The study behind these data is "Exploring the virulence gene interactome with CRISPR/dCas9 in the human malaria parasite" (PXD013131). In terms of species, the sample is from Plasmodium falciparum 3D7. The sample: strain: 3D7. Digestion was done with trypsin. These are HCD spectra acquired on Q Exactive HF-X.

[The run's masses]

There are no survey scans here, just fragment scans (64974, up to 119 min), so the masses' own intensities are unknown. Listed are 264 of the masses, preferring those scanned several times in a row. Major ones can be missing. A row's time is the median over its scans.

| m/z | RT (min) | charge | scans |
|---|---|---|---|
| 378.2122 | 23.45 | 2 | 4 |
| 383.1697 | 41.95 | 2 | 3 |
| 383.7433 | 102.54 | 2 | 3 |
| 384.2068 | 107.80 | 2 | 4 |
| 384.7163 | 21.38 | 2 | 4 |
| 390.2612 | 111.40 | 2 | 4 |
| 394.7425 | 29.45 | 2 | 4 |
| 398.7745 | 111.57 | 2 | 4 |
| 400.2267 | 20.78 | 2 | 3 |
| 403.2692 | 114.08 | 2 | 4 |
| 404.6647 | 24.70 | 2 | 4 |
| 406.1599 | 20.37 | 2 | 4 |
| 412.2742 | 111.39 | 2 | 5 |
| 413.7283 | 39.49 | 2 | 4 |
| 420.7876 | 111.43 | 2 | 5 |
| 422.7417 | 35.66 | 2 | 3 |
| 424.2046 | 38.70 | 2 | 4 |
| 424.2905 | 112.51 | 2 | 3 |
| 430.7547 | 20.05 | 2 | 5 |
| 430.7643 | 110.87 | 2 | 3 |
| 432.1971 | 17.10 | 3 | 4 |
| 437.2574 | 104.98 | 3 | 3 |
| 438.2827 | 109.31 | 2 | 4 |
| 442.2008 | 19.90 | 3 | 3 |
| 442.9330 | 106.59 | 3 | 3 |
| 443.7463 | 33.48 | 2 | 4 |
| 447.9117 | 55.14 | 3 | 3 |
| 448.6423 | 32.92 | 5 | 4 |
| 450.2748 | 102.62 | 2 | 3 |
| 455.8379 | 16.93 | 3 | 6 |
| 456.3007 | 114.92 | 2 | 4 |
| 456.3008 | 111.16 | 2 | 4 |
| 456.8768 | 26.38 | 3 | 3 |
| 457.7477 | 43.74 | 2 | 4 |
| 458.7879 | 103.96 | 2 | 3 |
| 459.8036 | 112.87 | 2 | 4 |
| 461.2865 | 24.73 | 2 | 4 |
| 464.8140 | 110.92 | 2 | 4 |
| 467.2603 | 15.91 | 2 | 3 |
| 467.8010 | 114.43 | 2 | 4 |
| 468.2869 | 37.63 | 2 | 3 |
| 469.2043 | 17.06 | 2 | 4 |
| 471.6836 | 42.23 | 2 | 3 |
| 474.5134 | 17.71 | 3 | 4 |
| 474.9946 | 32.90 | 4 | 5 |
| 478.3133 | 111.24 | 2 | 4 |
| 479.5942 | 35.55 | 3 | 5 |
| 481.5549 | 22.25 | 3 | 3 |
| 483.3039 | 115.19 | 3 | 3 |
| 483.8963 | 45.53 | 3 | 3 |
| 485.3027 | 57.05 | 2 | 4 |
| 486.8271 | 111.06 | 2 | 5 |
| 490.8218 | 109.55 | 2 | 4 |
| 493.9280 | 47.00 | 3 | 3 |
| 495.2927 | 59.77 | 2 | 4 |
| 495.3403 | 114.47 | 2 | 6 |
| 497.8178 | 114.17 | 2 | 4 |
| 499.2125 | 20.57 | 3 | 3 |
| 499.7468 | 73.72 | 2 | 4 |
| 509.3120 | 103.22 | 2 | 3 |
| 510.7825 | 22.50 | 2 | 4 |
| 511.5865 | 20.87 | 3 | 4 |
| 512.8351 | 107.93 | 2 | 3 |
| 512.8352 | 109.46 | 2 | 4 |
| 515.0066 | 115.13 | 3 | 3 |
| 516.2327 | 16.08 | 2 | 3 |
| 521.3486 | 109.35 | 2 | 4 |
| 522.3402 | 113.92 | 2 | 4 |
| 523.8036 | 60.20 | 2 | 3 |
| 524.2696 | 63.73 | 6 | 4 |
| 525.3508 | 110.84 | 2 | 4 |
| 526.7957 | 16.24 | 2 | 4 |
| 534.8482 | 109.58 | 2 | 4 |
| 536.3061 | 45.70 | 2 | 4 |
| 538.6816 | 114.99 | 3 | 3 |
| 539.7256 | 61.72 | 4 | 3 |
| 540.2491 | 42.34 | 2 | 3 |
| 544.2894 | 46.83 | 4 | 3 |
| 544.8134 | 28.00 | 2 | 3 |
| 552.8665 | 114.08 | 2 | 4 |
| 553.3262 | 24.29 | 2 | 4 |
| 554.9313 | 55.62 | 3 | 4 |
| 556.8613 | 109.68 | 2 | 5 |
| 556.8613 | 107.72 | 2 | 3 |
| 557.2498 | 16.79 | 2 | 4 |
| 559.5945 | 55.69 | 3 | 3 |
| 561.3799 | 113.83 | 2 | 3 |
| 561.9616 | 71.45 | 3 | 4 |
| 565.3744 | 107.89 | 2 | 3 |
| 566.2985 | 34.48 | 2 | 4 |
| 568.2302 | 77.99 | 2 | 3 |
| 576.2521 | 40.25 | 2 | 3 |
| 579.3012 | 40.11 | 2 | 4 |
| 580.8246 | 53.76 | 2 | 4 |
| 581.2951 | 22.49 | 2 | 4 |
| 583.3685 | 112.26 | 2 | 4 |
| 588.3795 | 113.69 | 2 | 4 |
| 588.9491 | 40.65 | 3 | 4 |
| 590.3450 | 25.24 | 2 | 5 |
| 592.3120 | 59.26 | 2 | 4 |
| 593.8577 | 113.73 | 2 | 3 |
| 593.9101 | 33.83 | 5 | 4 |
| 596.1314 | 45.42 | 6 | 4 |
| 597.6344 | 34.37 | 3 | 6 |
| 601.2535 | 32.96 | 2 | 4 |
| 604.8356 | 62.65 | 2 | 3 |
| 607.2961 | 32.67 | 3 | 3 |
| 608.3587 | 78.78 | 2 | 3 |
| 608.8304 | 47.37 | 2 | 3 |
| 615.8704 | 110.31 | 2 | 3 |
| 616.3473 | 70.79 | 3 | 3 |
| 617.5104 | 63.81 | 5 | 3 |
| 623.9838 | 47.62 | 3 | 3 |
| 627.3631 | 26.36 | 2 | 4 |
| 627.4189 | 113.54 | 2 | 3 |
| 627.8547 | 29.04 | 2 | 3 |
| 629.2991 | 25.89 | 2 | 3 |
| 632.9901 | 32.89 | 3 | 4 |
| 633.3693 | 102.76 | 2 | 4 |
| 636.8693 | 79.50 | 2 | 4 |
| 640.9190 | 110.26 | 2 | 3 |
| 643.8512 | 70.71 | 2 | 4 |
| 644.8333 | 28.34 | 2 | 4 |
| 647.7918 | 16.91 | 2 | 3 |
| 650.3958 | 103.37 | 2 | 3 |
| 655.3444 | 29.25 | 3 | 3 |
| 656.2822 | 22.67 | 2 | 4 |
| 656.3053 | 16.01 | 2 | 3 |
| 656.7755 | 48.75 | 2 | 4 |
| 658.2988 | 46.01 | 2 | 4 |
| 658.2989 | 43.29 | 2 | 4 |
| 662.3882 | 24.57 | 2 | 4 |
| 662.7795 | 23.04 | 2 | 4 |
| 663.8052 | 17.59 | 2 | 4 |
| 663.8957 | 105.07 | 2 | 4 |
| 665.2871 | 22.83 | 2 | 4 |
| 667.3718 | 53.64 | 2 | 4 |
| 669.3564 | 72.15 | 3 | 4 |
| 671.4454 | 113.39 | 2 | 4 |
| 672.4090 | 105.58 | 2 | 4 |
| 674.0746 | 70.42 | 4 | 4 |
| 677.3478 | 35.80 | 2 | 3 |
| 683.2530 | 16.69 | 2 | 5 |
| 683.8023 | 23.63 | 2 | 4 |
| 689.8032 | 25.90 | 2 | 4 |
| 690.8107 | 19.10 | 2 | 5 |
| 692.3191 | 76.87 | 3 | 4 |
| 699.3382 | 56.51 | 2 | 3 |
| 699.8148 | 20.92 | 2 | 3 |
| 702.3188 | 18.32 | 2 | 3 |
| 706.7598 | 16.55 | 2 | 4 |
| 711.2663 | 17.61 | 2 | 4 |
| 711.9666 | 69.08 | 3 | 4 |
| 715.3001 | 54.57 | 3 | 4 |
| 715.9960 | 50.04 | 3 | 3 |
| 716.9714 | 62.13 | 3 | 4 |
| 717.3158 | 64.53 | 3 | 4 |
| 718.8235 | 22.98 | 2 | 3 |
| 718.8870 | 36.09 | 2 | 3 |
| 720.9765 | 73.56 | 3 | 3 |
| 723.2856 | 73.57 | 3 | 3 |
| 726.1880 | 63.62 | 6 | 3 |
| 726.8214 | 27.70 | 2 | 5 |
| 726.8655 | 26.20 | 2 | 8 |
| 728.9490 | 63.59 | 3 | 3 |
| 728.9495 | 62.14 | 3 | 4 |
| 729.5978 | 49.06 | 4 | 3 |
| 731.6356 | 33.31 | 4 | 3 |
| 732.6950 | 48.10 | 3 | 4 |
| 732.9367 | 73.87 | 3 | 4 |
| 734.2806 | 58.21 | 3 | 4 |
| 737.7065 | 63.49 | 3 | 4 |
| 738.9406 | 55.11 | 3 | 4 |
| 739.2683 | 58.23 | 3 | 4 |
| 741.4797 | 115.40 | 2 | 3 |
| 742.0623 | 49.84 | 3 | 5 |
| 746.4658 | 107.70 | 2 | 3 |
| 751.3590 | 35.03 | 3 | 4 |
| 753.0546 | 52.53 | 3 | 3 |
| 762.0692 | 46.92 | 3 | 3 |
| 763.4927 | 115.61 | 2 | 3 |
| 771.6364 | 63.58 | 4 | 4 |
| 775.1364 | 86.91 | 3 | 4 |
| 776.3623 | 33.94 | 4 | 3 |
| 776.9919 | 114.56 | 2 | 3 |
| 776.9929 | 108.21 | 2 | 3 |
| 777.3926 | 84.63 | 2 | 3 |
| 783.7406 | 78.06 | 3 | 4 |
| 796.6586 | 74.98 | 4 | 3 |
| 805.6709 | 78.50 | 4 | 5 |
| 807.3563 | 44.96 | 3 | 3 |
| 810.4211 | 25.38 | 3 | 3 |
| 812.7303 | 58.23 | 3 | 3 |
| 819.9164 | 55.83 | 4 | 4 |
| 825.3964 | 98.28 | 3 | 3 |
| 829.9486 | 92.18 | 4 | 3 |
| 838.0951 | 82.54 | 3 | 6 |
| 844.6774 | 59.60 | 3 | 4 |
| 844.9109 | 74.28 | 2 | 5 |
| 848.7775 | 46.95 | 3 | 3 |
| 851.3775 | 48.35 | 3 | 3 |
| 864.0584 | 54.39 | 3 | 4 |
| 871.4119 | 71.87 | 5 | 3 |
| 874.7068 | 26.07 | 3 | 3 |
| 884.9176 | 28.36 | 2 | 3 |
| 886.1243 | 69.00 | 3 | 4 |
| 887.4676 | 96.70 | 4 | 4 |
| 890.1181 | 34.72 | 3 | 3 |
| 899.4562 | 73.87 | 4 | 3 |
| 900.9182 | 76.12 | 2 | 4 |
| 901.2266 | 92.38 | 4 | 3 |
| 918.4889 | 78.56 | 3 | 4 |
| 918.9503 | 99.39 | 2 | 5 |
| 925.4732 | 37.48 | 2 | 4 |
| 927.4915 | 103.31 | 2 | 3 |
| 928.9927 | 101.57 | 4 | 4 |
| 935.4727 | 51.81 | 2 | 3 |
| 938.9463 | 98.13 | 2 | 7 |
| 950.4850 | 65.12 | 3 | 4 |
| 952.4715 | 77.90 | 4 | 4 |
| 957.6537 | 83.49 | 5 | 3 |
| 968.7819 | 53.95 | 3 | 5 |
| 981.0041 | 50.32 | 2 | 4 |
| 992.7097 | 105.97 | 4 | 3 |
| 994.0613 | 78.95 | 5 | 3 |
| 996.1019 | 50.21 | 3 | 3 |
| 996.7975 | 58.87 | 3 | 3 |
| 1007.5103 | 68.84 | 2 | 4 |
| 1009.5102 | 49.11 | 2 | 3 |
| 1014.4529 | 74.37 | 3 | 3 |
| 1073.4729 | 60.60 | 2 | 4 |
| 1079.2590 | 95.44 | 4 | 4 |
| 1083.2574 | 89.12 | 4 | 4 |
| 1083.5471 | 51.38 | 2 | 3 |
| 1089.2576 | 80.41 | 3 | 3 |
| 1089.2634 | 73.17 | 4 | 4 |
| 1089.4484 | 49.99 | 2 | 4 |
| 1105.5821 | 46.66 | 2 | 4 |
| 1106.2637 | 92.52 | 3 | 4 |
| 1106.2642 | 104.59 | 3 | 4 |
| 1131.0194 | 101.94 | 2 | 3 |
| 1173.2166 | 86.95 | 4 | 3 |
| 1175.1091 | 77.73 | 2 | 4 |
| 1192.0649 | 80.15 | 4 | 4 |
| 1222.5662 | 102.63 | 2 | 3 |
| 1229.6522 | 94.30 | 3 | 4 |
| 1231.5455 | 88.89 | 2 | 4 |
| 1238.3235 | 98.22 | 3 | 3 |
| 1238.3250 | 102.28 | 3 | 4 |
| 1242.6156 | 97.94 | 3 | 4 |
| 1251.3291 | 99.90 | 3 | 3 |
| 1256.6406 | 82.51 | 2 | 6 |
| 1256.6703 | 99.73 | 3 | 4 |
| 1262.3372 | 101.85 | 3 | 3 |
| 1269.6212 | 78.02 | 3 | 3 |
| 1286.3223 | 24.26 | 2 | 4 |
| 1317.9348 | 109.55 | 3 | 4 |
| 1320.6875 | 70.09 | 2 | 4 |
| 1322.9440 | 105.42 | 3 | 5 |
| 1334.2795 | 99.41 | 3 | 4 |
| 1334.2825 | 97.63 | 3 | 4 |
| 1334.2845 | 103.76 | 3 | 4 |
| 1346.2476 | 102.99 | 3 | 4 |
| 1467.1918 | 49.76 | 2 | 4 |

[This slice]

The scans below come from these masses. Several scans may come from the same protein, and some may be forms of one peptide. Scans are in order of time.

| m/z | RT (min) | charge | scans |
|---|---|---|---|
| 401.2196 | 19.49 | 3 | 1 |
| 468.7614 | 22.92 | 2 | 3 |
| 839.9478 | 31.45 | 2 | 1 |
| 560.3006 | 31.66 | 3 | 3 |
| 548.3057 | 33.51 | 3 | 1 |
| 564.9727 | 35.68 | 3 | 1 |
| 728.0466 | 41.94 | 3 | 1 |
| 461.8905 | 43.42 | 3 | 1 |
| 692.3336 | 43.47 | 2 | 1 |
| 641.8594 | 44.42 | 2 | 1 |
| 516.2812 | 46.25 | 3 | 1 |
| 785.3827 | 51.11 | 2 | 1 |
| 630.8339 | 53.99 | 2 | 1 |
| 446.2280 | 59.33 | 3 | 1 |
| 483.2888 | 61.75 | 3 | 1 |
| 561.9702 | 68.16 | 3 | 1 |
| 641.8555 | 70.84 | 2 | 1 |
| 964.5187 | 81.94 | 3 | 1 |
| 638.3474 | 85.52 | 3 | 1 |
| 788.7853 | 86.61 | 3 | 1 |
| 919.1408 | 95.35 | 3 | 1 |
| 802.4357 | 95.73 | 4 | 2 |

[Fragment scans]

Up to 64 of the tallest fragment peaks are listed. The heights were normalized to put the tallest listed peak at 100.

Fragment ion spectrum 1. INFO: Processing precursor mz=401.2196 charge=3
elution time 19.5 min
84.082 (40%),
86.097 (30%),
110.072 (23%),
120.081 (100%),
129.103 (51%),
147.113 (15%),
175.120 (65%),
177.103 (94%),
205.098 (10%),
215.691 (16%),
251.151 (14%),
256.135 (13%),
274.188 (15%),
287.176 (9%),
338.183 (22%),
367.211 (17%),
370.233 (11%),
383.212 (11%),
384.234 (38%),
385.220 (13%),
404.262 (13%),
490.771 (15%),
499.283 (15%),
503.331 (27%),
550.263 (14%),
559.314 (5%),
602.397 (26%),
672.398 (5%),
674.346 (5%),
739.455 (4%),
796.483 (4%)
Suggested sequence: GFNSGHVVTKR (0.99)
Protein: 60S ribosomal protein L36 (PF3D7_1109900, Q8I713)
Peak assignments:
- imm K-17, 84.08
- imm H, 110.07
- imm F, 120.08
- y1, 175.12
- a2, 177.10
- b2, 205.10
- y6^2+, 370.23
- y3, 404.26
- y9-17^2+, 490.77
- y9^2+, 499.28
- y4, 503.33
- y5, 602.40
- y6, 739.46
- y7, 796.48

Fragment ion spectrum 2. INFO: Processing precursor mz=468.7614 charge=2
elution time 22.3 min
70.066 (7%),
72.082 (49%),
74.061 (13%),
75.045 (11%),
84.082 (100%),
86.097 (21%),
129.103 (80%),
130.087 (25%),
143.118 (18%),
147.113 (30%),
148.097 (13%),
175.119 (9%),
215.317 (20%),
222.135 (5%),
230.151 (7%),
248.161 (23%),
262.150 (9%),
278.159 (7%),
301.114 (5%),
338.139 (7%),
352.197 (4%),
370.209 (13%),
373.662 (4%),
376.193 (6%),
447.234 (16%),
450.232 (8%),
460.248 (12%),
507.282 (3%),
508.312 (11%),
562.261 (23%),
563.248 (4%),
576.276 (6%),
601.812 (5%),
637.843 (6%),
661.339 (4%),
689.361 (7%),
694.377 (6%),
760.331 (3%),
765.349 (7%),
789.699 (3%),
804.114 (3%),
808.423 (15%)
Suggested sequence: KNADFITK (0.99)
Protein: RNA helicase (PF3D7_1445900, Q8IL13)
Peak assignments:
- imm T, 74.06
- imm K-17, 84.08
- imm L/I, 86.10
- y1-18, 129.10
- y1-17, 130.09
- y1, 147.11
- y2-18, 230.15
- y2, 248.16
- int. NAD, 301.11
- parent-17^2+, 460.25
- y4, 508.31
- b5, 576.28
- b6, 689.36
- y6, 694.38
- y7, 808.42

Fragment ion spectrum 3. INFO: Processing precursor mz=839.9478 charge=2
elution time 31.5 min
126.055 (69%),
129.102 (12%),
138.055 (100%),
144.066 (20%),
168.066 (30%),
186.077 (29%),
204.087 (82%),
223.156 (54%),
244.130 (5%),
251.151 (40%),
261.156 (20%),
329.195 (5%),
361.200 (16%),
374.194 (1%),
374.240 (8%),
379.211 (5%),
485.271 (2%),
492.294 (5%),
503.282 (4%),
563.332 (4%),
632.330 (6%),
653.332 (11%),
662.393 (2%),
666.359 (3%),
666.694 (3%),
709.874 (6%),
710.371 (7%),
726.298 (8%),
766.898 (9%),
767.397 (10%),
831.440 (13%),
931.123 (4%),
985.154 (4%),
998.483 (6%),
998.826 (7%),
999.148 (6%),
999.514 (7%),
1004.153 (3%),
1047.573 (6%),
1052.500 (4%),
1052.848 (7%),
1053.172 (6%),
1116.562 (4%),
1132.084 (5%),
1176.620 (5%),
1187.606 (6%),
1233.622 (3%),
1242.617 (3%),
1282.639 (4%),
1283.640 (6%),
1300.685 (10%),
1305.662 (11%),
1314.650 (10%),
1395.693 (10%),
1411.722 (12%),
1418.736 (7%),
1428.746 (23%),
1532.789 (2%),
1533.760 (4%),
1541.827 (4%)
Suggested sequence: HIQLAVRNDEELNK (0.99)
Protein: Histone H2A (P40282)
Peak assignments:
- y1-18, 129.10
- a2, 223.16
- y2-17, 244.13
- b2, 251.15
- y2, 261.16
- b3-18, 361.20
- y3, 374.24
- b3, 379.21
- y4-18, 485.27
- b4, 492.29
- y4, 503.28
- b5, 563.33
- y5, 632.33
- b11^2+, 653.33
- b6, 662.39
- b12^2+, 709.87
- b12^2+ isotope, 710.37
- b13^2+, 766.90
- b13^2+ isotope, 767.40
- parent-17^2+, 831.44
- b9, 1047.57
- y9, 1116.56
- b10, 1176.62
- y10, 1187.61
- y11-17, 1283.64
- y11, 1300.69
- b11, 1305.66
- y12-17, 1411.72
- b12, 1418.74
- y12, 1428.75
- b13, 1532.79
- y13, 1541.83

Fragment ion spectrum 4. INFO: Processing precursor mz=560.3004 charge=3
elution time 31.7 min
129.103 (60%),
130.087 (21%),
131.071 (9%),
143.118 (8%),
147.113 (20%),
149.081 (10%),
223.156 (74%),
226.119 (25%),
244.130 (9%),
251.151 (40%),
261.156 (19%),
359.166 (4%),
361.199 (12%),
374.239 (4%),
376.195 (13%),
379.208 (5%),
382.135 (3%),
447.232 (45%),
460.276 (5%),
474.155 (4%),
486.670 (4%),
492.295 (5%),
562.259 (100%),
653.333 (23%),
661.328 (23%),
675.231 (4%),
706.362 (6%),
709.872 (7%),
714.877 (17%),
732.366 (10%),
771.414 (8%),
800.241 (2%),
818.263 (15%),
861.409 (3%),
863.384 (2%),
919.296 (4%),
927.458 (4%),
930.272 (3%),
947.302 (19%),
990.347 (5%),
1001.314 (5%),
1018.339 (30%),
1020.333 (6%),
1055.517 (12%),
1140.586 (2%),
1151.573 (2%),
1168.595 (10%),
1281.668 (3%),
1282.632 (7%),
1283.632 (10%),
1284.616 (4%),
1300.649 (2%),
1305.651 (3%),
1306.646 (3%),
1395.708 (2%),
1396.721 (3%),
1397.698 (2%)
Same neutral mass as scan 3, in a different charge state and at about the same time. Shared peaks include scan 3's b2, b3, b4, b11, b11^2+, b12^2+, y2 and y3.
Suggested sequence: HIQLAVRNDEELNK (0.99)
Protein: Histone H2A (P40282)
Peak assignments:
- y1-18, 129.10
- y1-17, 130.09
- y1, 147.11
- a2, 223.16
- y2-17, 244.13
- b2, 251.15
- y2, 261.16
- b3-18, 361.20
- y3, 374.24
- b3, 379.21
- b4, 492.30
- b11^2+, 653.33
- y12-17^2+, 706.36
- b12^2+, 709.87
- y12^2+, 714.88
- y13^2+, 771.41
- b11, 1305.65
- b11 isotope, 1306.65

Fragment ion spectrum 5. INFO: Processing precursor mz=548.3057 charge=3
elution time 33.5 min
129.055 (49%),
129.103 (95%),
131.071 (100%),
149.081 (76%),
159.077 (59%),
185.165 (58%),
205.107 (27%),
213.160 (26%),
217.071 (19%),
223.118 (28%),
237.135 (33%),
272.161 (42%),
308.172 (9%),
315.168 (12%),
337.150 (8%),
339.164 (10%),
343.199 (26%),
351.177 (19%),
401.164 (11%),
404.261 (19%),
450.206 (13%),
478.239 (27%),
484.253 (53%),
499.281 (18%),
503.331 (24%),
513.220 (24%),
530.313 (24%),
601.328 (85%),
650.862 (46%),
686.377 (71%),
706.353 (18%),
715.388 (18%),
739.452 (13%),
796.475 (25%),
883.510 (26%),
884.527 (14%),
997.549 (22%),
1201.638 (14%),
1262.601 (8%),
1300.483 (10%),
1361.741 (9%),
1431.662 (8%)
Compared with scan 1, this peptide measures about 441.26 Da heavier. Shared peaks include scan 1's y3, y4, y6 and y7.
Suggested sequence: TGIAVGFNSGHVVTKR (0.99)
Protein: 60S ribosomal protein L36 (PF3D7_1109900, Q8I713)
Peak assignments:
- b2, 159.08
- b3, 272.16
- b4, 343.20
- y3, 404.26
- b6, 499.28
- y4, 503.33
- y11^2+, 601.33
- y12^2+, 650.86
- y13^2+, 686.38
- y6, 739.45
- y7, 796.48
- y8, 883.51
- y9, 997.55
- y11, 1201.64

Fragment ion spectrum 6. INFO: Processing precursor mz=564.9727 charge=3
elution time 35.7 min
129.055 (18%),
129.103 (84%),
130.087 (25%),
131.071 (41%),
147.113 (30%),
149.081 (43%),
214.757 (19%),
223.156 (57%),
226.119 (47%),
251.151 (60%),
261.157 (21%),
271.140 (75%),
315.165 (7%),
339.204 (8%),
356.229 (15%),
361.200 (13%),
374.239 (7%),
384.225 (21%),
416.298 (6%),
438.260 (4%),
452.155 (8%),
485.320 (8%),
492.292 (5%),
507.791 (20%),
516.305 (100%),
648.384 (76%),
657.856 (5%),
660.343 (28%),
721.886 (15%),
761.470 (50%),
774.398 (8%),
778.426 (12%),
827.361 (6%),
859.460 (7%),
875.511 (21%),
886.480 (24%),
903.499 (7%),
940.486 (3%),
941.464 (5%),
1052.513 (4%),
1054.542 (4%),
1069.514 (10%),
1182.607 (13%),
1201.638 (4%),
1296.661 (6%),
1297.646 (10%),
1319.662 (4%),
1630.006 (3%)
Suggested sequence: HIQLAVR[Methyl]NDEELNK (0.30) or HIQLAVRND[Methyl]EELNK (0.25) or HIQLAVRNDE[Methyl]ELNK (0.15) or HIQLAVRNDEE[Methyl]LNK (0.15)
Same sequence; the site is what is uncertain.
Protein: Histone H2A (P40282)
Peak assignments (best match):
- y1-18, 129.10
- y1-17, 130.09
- y1, 147.11
- a2, 223.16
- b2, 251.15
- y2, 261.16
- y3-18, 356.23
- b3-18, 361.20
- y3, 374.24
- b4, 492.29
- y11^2+, 657.86
- b11^2+, 660.34
- y12^2+, 721.89
- y13^2+, 778.43
- y10, 1201.64
- b11, 1319.66

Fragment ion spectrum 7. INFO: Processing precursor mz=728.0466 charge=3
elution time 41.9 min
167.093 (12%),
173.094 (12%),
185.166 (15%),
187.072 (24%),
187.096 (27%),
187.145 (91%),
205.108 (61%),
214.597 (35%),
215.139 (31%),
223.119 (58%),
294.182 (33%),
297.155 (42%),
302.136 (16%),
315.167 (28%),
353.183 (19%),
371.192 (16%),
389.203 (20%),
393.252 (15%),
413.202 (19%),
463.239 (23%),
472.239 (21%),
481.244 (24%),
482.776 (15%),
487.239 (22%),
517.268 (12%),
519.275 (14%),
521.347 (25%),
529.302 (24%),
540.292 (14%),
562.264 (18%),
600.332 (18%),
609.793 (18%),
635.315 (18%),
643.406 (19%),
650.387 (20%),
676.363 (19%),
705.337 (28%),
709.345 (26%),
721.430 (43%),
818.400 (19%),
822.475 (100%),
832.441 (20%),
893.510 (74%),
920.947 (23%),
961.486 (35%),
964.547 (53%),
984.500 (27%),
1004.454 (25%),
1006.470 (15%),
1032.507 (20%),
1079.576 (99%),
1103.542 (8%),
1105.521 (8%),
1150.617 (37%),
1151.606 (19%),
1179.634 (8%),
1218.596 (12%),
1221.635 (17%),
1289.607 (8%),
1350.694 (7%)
Suggested sequence: TLKGETTTEAADAATAEKVFK (0.75)
Peak assignments:
- int. AT, 173.09
- int. GE, 187.07
- a2, 187.15
- b2, 215.14
- y2, 294.18
- int. KGE-18, 297.16
- int. TEA, 302.14
- int. KGE, 315.17
- y3, 393.25
- b9-18^2+, 472.24
- b9^2+, 481.24
- y9^2+, 482.78
- y4, 521.35
- b5, 529.30
- y10^2+, 540.29
- b12^2+, 609.79
- y5, 650.39
- y6, 721.43
- y7, 822.48
- b8, 832.44
- y8, 893.51
- b9, 961.49
- y9, 964.55
- y19^2+, 984.50
- b10, 1032.51
- y10, 1079.58
- b11, 1103.54
- y11, 1150.62
- b12, 1218.60
- y12, 1221.64
- b13, 1289.61
- y13, 1350.69

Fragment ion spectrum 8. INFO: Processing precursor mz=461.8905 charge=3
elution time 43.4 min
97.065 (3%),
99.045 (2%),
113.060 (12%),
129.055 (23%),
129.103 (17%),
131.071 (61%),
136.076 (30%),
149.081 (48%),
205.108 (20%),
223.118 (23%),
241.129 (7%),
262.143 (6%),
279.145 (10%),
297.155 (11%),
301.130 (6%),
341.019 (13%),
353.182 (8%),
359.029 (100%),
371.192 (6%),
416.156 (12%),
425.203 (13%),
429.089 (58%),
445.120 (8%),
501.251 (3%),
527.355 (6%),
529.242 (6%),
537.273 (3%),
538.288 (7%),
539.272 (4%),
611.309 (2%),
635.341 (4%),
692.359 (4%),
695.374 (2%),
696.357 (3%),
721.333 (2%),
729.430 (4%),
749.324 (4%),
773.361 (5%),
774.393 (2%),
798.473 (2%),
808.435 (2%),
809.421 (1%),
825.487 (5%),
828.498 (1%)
Suggested sequence: YHDLYGPIYDK (0.99)
Protein: Nucleosome assembly protein (PF3D7_1203700, Q8I608)
Peak assignments:
- y1-18, 129.10
- imm Y, 136.08
- y2, 262.14
- b2, 301.13
- b3, 416.16
- y3, 425.20
- b4, 529.24
- y4, 538.29
- y5, 635.34
- y6, 692.36
- a6, 721.33
- b6, 749.32

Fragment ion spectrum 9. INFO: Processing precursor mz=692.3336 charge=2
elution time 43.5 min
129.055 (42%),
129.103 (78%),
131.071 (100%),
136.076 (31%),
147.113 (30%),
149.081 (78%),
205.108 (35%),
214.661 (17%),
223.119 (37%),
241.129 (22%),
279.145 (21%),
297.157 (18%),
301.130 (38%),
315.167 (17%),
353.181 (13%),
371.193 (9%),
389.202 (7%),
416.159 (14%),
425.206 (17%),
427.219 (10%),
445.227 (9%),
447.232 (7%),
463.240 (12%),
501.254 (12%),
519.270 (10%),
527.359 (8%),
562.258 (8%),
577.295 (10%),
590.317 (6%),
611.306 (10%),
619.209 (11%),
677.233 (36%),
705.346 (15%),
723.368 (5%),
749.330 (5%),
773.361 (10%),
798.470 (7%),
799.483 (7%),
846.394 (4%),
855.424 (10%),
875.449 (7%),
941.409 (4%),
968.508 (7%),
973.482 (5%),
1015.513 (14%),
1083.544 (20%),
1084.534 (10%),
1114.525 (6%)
The same neutral mass as scan 8, at another charge and at about the same time. Shared peaks include that scan's b2, b3, b6 and y3.
Suggested sequence: YHDLYGPIYDK (0.99)
Protein: Nucleosome assembly protein (PF3D7_1203700, Q8I608)
Peak assignments:
- y1-18, 129.10
- imm Y, 136.08
- y1, 147.11
- b2, 301.13
- b3, 416.16
- y3, 425.21
- b6, 749.33
- b7, 846.39
- y7, 855.42
- y8, 968.51
- y9, 1083.54

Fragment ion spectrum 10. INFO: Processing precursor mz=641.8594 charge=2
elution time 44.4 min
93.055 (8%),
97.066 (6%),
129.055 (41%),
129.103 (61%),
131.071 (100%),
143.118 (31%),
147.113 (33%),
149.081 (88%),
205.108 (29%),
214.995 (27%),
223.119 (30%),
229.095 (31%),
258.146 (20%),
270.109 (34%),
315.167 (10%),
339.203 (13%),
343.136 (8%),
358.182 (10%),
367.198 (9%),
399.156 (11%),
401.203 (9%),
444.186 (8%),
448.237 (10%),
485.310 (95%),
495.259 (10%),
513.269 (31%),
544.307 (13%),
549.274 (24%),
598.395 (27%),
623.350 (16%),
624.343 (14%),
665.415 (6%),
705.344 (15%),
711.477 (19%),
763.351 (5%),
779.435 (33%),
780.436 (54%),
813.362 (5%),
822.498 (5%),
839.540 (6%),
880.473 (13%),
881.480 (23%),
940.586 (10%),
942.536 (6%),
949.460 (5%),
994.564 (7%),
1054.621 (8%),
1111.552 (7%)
Suggested sequence: NNNTQILPLQK (0.99)
Protein: Chromatin assembly factor 1 subunit B, putative (PF3D7_1329300, Q8IE52)
Peak assignments:
- y1-18, 129.10
- y1, 147.11
- b2, 229.10
- y2-17, 258.15
- int. PLQ, 339.20
- b3, 343.14
- b4, 444.19
- y4, 485.31
- y5, 598.40
- y6, 711.48
- y7, 839.54
- y8, 940.59
- y9, 1054.62

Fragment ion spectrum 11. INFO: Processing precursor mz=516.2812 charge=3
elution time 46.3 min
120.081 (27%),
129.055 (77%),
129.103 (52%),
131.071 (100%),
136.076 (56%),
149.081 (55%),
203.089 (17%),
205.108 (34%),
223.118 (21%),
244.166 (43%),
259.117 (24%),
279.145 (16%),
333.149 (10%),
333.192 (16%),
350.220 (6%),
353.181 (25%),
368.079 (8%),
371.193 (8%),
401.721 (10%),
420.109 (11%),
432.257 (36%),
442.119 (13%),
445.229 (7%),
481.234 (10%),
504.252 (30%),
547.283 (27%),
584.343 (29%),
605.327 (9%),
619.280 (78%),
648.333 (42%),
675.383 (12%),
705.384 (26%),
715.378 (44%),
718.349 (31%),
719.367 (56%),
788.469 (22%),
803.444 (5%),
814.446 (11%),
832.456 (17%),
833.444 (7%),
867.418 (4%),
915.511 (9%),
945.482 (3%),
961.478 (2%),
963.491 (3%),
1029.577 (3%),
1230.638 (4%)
Suggested sequence: TGKSPIMIATDVASR (0.99)
Protein: RNA helicase (PF3D7_1445900, Q8IL13)
Peak assignments:
- y3, 333.19
- y4, 432.26
- y5, 547.28
- b6, 584.34
- y6, 648.33
- b7, 715.38
- y7, 719.37
- y8-18, 814.45
- y8, 832.46
- y9-18, 945.48
- y9, 963.49
Likely also present: LVHAHFPINSNIVDNNTR, 4+, precursor 516.02. Ions: b3 350.22, y4 504.25, y5 619.28, b6 705.38, y6 718.35, b11 1230.64

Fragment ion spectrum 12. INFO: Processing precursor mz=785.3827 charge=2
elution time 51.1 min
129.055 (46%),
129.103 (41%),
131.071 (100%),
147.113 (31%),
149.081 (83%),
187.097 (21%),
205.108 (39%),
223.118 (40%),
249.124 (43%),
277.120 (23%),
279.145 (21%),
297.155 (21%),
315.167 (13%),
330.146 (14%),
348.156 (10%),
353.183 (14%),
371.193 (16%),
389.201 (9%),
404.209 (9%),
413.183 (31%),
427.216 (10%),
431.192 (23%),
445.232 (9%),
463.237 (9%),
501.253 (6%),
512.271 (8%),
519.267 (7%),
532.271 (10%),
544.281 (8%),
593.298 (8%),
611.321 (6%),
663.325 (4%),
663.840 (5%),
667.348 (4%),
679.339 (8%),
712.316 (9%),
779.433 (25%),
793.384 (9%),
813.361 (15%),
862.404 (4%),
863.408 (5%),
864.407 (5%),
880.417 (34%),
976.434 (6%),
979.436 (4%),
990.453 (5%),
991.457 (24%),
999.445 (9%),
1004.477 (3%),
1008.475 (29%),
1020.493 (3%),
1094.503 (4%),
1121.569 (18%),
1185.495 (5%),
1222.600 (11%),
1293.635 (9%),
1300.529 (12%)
Suggested sequence: EFATLQSNFQQEK (0.99)
Protein: Filament assembling protein, putative (PF3D7_0803200, Q8IAN2)
Peak assignments:
- y1-18, 129.10
- y1, 147.11
- a2, 249.12
- b2, 277.12
- b3-18, 330.15
- b3, 348.16
- y3, 404.21
- b4-18, 431.19
- y4, 532.27
- b5-18, 544.28
- y5, 679.34
- y6, 793.38
- y7-18, 862.40
- y7, 880.42
- y8-18, 990.45
- y8-17, 991.46
- y8, 1008.48
- b9-18, 1020.49
- y9, 1121.57
- y10, 1222.60
- y11, 1293.64

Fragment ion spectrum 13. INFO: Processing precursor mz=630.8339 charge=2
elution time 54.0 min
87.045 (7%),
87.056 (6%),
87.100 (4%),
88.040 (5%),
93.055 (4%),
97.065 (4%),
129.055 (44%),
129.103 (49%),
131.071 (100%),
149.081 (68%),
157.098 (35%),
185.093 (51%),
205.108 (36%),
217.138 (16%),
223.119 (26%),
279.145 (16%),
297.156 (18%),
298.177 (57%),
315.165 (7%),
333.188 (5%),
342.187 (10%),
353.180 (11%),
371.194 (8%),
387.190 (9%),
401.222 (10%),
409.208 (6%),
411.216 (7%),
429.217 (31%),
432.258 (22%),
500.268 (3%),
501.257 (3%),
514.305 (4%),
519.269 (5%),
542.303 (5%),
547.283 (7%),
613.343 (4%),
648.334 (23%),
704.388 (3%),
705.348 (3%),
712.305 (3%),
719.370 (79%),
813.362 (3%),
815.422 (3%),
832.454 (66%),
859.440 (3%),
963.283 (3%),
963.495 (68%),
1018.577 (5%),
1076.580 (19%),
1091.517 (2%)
Relative to scan 11, this peptide measures about 286.17 Da lighter. Recurring here: scan 11's y3, y4, y5, y6, y7, y8 and y9. Moved by the same mass: that scan's b6 to 298.18 (b3 here), b7 to 429.22 (b4 here).
Suggested sequence: SPIMIATDVASR (0.99)
Protein: RNA helicase (PF3D7_1445900, Q8IL13)
Peak assignments:
- imm D, 88.04
- a2, 157.10
- b2, 185.09
- b3, 298.18
- y3, 333.19
- int. PIM, 342.19
- int. ATDV, 387.19
- a4, 401.22
- b4, 429.22
- y4, 432.26
- a5, 514.31
- b5, 542.30
- y5, 547.28
- b6, 613.34
- y6, 648.33
- y7, 719.37
- y8-17, 815.42
- y8, 832.45
- y9, 963.50
- y10, 1076.58

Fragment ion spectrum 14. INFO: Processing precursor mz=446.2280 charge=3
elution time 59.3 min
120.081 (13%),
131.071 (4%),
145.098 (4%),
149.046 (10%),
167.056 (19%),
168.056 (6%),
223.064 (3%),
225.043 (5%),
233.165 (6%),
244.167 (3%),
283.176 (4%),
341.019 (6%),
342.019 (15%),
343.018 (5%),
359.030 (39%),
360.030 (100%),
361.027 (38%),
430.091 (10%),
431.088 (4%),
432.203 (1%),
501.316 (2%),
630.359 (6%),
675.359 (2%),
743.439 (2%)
Suggested sequence: TAFNDIFFHPK (0.60)
Protein: Chromatin assembly factor 1 subunit B, putative (PF3D7_1329300, Q8IE52), if the peptide is right
Peak assignments:
- imm F, 120.08
- a2, 145.10
- y2, 244.17
- y5, 675.36

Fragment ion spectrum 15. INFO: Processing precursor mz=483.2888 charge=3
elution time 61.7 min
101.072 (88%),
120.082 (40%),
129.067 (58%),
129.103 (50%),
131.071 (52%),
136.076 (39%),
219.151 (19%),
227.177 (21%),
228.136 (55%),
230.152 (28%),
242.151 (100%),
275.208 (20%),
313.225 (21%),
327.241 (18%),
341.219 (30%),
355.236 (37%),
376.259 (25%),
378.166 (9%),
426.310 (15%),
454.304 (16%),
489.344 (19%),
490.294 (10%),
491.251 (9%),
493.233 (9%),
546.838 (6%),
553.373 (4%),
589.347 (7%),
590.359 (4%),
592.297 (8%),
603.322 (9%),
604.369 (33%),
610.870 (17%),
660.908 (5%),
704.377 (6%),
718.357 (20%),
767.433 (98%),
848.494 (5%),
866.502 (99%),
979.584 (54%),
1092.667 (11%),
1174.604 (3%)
Suggested sequence: GAVGALLVYDITKK (0.99)
Protein: Ras-related protein Rab-11A (PF3D7_1320600, Q76NM4)
Peak assignments:
- a2, 101.07
- b2, 129.07
- y1-18, 129.10
- imm Y, 136.08
- int. LL, 227.18
- b3, 228.14
- int. TK, 230.15
- int. GAL, 242.15
- y2, 275.21
- int. VGAL, 341.22
- int. GALL, 355.24
- y3, 376.26
- int. VYD, 378.17
- y4, 489.34
- y8^2+, 490.29
- int. LVYD, 491.25
- int. YDIT, 493.23
- y9^2+, 546.84
- y5, 604.37
- y11^2+, 610.87
- y6, 767.43
- y7-18, 848.49
- y7, 866.50
- y8, 979.58
- y9, 1092.67

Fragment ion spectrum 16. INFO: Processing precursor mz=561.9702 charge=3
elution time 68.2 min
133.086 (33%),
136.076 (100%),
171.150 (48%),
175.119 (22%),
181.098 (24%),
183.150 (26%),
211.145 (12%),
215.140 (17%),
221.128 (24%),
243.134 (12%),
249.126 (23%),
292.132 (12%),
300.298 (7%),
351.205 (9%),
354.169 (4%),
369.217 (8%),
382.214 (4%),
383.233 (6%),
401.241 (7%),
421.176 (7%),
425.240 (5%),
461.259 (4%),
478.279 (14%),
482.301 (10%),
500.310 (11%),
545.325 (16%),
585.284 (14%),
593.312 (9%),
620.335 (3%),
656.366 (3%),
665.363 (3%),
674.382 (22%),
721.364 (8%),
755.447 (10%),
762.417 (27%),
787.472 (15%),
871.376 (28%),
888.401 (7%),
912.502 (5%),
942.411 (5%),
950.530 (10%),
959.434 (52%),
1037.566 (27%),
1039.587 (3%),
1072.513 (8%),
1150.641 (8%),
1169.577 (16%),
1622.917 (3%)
Suggested sequence: YQEIISYIEEIKR (0.99)
Protein: Filament assembling protein, putative (PF3D7_0803200, Q8IAN2)
Peak assignments:
- imm Y, 136.08
- y1, 175.12
- b2, 292.13
- b3, 421.18
- y5-18, 656.37
- y5, 674.38
- y6, 787.47
- y7, 950.53
- y8, 1037.57
- y9, 1150.64

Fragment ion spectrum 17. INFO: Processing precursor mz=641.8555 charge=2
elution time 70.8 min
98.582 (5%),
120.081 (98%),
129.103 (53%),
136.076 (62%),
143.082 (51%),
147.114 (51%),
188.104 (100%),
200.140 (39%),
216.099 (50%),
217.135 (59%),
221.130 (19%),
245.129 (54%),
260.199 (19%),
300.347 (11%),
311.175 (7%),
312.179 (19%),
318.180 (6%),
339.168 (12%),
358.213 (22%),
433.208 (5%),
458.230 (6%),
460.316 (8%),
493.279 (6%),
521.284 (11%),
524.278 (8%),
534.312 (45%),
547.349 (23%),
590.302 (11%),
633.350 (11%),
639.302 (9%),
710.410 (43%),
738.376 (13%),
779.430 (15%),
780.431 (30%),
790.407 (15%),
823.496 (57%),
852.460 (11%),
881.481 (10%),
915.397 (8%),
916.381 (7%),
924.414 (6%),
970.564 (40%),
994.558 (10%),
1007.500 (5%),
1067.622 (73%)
Suggested sequence: NTPFLYSSLLK (0.99)
Protein: Chromatin assembly factor 1 subunit B, putative (PF3D7_1329300, Q8IE52)
Peak assignments:
- imm F, 120.08
- y1-18, 129.10
- imm Y, 136.08
- y1, 147.11
- a2, 188.10
- b2, 216.10
- int. PF-28, 217.14
- int. PF, 245.13
- y2, 260.20
- int. PFL, 358.21
- y4, 460.32
- y9^2+, 534.31
- y5, 547.35
- parent-17^2+, 633.35
- y6, 710.41
- y7, 823.50
- y8, 970.56
- y9, 1067.62

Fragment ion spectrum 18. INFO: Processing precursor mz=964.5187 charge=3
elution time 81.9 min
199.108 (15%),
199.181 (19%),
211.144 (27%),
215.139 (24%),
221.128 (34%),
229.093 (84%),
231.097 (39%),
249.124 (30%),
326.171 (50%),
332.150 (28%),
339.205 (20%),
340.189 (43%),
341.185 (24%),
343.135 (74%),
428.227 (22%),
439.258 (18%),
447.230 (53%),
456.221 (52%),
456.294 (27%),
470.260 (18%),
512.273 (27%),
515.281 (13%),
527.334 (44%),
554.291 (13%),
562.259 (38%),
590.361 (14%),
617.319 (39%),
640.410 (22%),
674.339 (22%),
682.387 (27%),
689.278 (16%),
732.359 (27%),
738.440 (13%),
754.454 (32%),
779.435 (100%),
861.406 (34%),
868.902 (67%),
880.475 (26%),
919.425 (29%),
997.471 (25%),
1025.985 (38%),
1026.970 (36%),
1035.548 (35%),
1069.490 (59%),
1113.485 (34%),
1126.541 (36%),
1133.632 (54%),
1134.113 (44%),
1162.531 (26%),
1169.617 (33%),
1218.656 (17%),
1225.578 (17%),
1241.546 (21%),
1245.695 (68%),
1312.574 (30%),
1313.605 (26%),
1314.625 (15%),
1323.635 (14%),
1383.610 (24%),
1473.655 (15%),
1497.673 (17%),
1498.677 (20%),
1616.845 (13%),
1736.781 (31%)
Suggested sequence: NNNIVAPTPIQIQGWPIALSGKDM[Oxidation]IGK (0.40)
Protein: RNA helicase (PF3D7_1445900, Q8IL13), if the peptide is right
Peak assignments:
- b2, 229.09
- int. PIQ, 339.21
- b3, 343.14
- a4, 428.23
- y4-17, 447.23
- b4, 456.22
- y5-64, 515.28
- y5-17, 562.26
- y10, 1035.55
- y21^2+, 1133.63
- y23^2+, 1218.66
- y12, 1245.70
- y15, 1616.85

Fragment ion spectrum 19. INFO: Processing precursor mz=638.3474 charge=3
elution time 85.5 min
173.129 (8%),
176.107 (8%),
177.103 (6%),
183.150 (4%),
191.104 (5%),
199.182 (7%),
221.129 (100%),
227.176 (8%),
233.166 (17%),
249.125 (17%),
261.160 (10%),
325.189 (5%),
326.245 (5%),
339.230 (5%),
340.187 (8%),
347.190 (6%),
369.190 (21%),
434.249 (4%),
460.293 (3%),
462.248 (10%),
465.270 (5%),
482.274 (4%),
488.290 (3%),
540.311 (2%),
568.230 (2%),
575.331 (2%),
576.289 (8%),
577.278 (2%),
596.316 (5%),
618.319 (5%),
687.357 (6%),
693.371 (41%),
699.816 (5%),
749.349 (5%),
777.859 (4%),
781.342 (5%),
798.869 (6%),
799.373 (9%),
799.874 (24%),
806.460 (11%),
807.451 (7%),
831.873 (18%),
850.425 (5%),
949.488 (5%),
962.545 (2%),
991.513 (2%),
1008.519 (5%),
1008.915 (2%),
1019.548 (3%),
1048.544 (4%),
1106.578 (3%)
Suggested sequence: FLAGVTFASGGVLPNIHNV (0.99)
Protein: Histone H2A (P40282)
Peak assignments:
- a2, 233.17
- b2, 261.16
- int. LPN, 325.19
- y6^2+, 347.19
- y3, 369.19
- a5, 460.29
- int. PNIH, 462.25
- y4, 482.27
- b5, 488.29
- int. PNIHN, 576.29
- y5, 596.32
- y6, 693.37
- y7, 806.46
- b8, 807.45
- y9, 962.55
- b11, 1008.52

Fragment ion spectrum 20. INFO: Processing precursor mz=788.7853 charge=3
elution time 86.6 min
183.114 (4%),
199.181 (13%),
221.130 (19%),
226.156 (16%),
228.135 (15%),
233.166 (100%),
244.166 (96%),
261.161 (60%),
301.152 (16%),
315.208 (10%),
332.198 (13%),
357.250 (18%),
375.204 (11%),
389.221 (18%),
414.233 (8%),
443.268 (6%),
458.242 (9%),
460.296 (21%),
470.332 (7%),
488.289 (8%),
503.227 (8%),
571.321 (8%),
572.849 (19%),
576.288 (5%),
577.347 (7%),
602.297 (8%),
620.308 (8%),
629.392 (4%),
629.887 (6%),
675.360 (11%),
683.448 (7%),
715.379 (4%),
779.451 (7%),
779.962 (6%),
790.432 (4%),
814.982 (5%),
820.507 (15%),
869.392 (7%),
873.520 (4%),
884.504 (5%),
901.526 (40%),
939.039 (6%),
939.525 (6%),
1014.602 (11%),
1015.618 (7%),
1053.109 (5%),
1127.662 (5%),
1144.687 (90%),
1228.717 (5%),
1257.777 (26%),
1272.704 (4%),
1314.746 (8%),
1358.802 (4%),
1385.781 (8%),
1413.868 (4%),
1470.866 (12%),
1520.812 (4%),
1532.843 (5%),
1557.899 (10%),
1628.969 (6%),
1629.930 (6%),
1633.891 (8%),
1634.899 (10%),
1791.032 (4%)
Relative to scan 19, this peptide measures about 451.31 Da heavier. The peaks in common include scan 19's b2 and b5. Moved by the same mass, divided by the ion's charge: that scan's y3 to 820.51 (y7 here), y6 to 1144.69 (y10 here), y6^2+ to 572.85 (y10^2+ here), y7 to 1257.78 (y11 here), y9 to 1413.87 (y13 here).
Suggested sequence: FLAGVTFASGGVLPNIHNVLLPK (0.99)
Protein: Histone H2A (P40282)
Peak assignments:
- y2-18, 226.16
- int. NI, 228.14
- a2, 233.17
- y2, 244.17
- b2, 261.16
- int. SGGV, 301.15
- b3, 332.20
- y3, 357.25
- b4, 389.22
- a5, 460.30
- y4, 470.33
- b5, 488.29
- b6-18, 571.32
- y10^2+, 572.85
- int. PNIHN, 576.29
- y11^2+, 629.39
- int. PNIHNV, 675.36
- y6, 683.45
- y16^2+, 814.98
- y7, 820.51
- y18^2+, 939.04
- y10-17, 1127.66
- y10, 1144.69
- y11, 1257.78
- y13, 1413.87
- y16, 1628.97

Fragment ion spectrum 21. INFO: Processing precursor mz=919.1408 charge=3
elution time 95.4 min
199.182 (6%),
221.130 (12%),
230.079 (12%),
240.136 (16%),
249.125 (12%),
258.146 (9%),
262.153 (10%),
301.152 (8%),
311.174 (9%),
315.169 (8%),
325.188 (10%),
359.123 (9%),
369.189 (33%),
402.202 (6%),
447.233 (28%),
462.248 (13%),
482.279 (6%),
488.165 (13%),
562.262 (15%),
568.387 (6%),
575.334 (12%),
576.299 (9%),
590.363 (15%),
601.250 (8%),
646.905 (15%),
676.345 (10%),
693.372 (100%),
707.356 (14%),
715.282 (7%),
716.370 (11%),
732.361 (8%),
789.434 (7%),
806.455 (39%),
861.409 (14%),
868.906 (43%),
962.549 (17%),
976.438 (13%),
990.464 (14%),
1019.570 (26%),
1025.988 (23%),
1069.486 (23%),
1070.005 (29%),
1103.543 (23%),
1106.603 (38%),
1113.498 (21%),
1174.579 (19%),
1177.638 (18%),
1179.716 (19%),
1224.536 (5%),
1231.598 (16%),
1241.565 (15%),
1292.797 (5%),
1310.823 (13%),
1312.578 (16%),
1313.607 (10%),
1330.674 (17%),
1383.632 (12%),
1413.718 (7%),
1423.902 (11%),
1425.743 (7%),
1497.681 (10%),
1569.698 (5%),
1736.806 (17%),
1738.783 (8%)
Against scan 19, the neutral mass is about 842.38 Da heavier. The peaks in common include scan 19's y3, y4, y6, y7 and y9. Shifted by that mass: scan 19's b2 to 1103.54 (b9 here), b5 to 1330.67 (b12 here).
Suggested sequence: NDEELNKFLAGVTFASGGVLPNIHNV (0.99)
Protein: Histone H2A (P40282)
Peak assignments:
- int. TF-28, 221.13
- b2, 230.08
- int. GVT-18, 240.14
- int. TF, 249.13
- int. GVT, 258.15
- int. SGGV, 301.15
- int. LPN, 325.19
- b3, 359.12
- y3, 369.19
- int. PNIH, 462.25
- y4, 482.28
- b4, 488.17
- b5, 601.25
- y6-17, 676.35
- y6, 693.37
- b13-18^2+, 707.36
- b13^2+, 716.37
- y7-17, 789.43
- y7, 806.46
- y9, 962.55
- b8, 990.46
- y10, 1019.57
- b9, 1103.54
- y11, 1106.60
- b10, 1174.58
- y12, 1177.64
- b11, 1231.60
- b12, 1330.67
- b13-18, 1413.72
- y14, 1425.74

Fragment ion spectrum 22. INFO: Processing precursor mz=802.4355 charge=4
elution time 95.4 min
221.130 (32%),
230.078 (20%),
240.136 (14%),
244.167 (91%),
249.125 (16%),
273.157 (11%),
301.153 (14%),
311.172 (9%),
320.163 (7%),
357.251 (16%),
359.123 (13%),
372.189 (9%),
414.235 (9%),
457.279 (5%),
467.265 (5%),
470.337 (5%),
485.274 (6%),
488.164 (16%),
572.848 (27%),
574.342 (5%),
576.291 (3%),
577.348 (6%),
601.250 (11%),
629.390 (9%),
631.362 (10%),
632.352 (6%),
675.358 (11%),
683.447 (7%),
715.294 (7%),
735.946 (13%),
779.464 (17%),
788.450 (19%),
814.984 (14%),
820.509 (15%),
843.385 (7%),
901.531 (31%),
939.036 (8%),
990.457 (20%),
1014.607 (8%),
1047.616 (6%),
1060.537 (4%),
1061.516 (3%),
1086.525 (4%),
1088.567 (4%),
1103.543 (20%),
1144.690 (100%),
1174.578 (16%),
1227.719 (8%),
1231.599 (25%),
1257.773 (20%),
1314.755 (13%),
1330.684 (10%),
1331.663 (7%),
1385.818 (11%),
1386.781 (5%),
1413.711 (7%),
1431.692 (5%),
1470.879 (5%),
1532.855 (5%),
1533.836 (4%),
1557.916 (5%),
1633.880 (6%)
Compared with scan 21, the neutral mass is about 451.31 Da heavier. Recurring here: that scan's b2, b3, b4, b5, b8, b9, b10 and b11. Moved by the same mass: that scan's y3 to 820.51 (y7 here), y6 to 1144.69 (y10 here), y7 to 1257.77 (y11 here), y10 to 1470.88 (y14 here), y11 to 1557.92 (y15 here).
Suggested sequence: NDEELNKFLAGVTFASGGVLPNIHNVLLPK (0.99)
Protein: Histone H2A (P40282)
Peak assignments:
- int. TF-28, 221.13
- b2, 230.08
- y2, 244.17
- int. TF, 249.13
- int. SGGV, 301.15
- int. TFA, 320.16
- y3, 357.25
- b3, 359.12
- y4, 470.34
- int. ELNK, 485.27
- b4, 488.16
- y10^2+, 572.85
- int. PNIHN, 576.29
- b5, 601.25
- y11^2+, 629.39
- int. PNIHNV, 675.36
- y6, 683.45
- b6, 715.29
- y14^2+, 735.95
- y15^2+, 779.46
- y16^2+, 814.98
- y7, 820.51
- b7, 843.39
- y18^2+, 939.04
- b8, 990.46
- b9-17, 1086.53
- b9, 1103.54
- y10, 1144.69
- b10, 1174.58
- b11, 1231.60
- y11, 1257.77
- b13-18, 1413.71
- y14, 1470.88
- y15, 1557.92

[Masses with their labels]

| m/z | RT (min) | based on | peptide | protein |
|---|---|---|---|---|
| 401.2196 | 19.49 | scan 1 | GFNSGHVVTKR | 60S ribosomal protein L36 (Q8I713) |
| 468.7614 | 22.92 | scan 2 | KNADFITK | RNA helicase (Q8IL13) |
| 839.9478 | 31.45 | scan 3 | HIQLAVRNDEELNK | Histone H2A (P40282) |
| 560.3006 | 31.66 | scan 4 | HIQLAVRNDEELNK | Histone H2A (P40282) |
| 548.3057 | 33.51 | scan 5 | TGIAVGFNSGHVVTKR | 60S ribosomal protein L36 (Q8I713) |
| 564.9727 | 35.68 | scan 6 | HIQLAVR[Methyl]NDEELNK (site uncertain) | Histone H2A (P40282) |
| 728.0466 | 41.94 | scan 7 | TLKGETTTEAADAATAEKVFK (uncertain) | - |
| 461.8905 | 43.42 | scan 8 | YHDLYGPIYDK | Nucleosome assembly protein (Q8I608) |
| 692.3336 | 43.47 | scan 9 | YHDLYGPIYDK | Nucleosome assembly protein (Q8I608) |
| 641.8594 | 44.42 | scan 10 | NNNTQILPLQK | Chromatin assembly factor 1 subunit B, putative (Q8IE52) |
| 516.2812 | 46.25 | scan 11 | TGKSPIMIATDVASR | RNA helicase (Q8IL13) |
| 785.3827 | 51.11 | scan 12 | EFATLQSNFQQEK | Filament assembling protein, putative (Q8IAN2) |
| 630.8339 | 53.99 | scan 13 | SPIMIATDVASR | RNA helicase (Q8IL13) |
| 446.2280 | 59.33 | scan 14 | TAFNDIFFHPK (uncertain) | Chromatin assembly factor 1 subunit B, putative (Q8IE52), if the peptide is right |
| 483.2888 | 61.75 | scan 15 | GAVGALLVYDITKK | Ras-related protein Rab-11A (Q76NM4) |
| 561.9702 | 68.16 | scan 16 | YQEIISYIEEIKR | Filament assembling protein, putative (Q8IAN2) |
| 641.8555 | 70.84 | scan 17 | NTPFLYSSLLK | Chromatin assembly factor 1 subunit B, putative (Q8IE52) |
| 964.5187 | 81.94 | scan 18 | NNNIVAPTPIQIQGWPIALSGKDM[Oxidation]IGK (only a guess) | RNA helicase (Q8IL13), if the peptide is right |
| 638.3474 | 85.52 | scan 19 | FLAGVTFASGGVLPNIHNV | Histone H2A (P40282) |
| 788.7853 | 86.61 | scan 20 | FLAGVTFASGGVLPNIHNVLLPK | Histone H2A (P40282) |
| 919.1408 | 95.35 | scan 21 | NDEELNKFLAGVTFASGGVLPNIHNV | Histone H2A (P40282) |
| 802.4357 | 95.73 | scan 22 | NDEELNKFLAGVTFASGGVLPNIHNVLLPK | Histone H2A (P40282) |

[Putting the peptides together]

- Scans 1 and 5: 2 peptides of 60S ribosomal protein L36 (PF3D7_1109900, Q8I713). These scans cover residues 11-26 of its 112 residues.
- Scans 2, 11 and 13: 3 peptides of RNA helicase (PF3D7_1445900, Q8IL13). These scans cover residues 371-378 and 408-422 of its 527 residues. Scan 18 may belong here too.
- Scans 3, 4, 6, 19, 20, 21 and 22: 5 peptides of Histone H2A (P40282). These scans cover residues 83-119 of its 132 residues.
- Scans 10 and 17: 2 peptides of Chromatin assembly factor 1 subunit B, putative (PF3D7_1329300, Q8IE52). These scans cover residues 47-57 and 511-521 of its 582 residues. Scan 14 may belong here too.
- Scans 12 and 16: 2 peptides of Filament assembling protein, putative (PF3D7_0803200, Q8IAN2). These scans cover residues 609-621 and 657-669 of its 728 residues.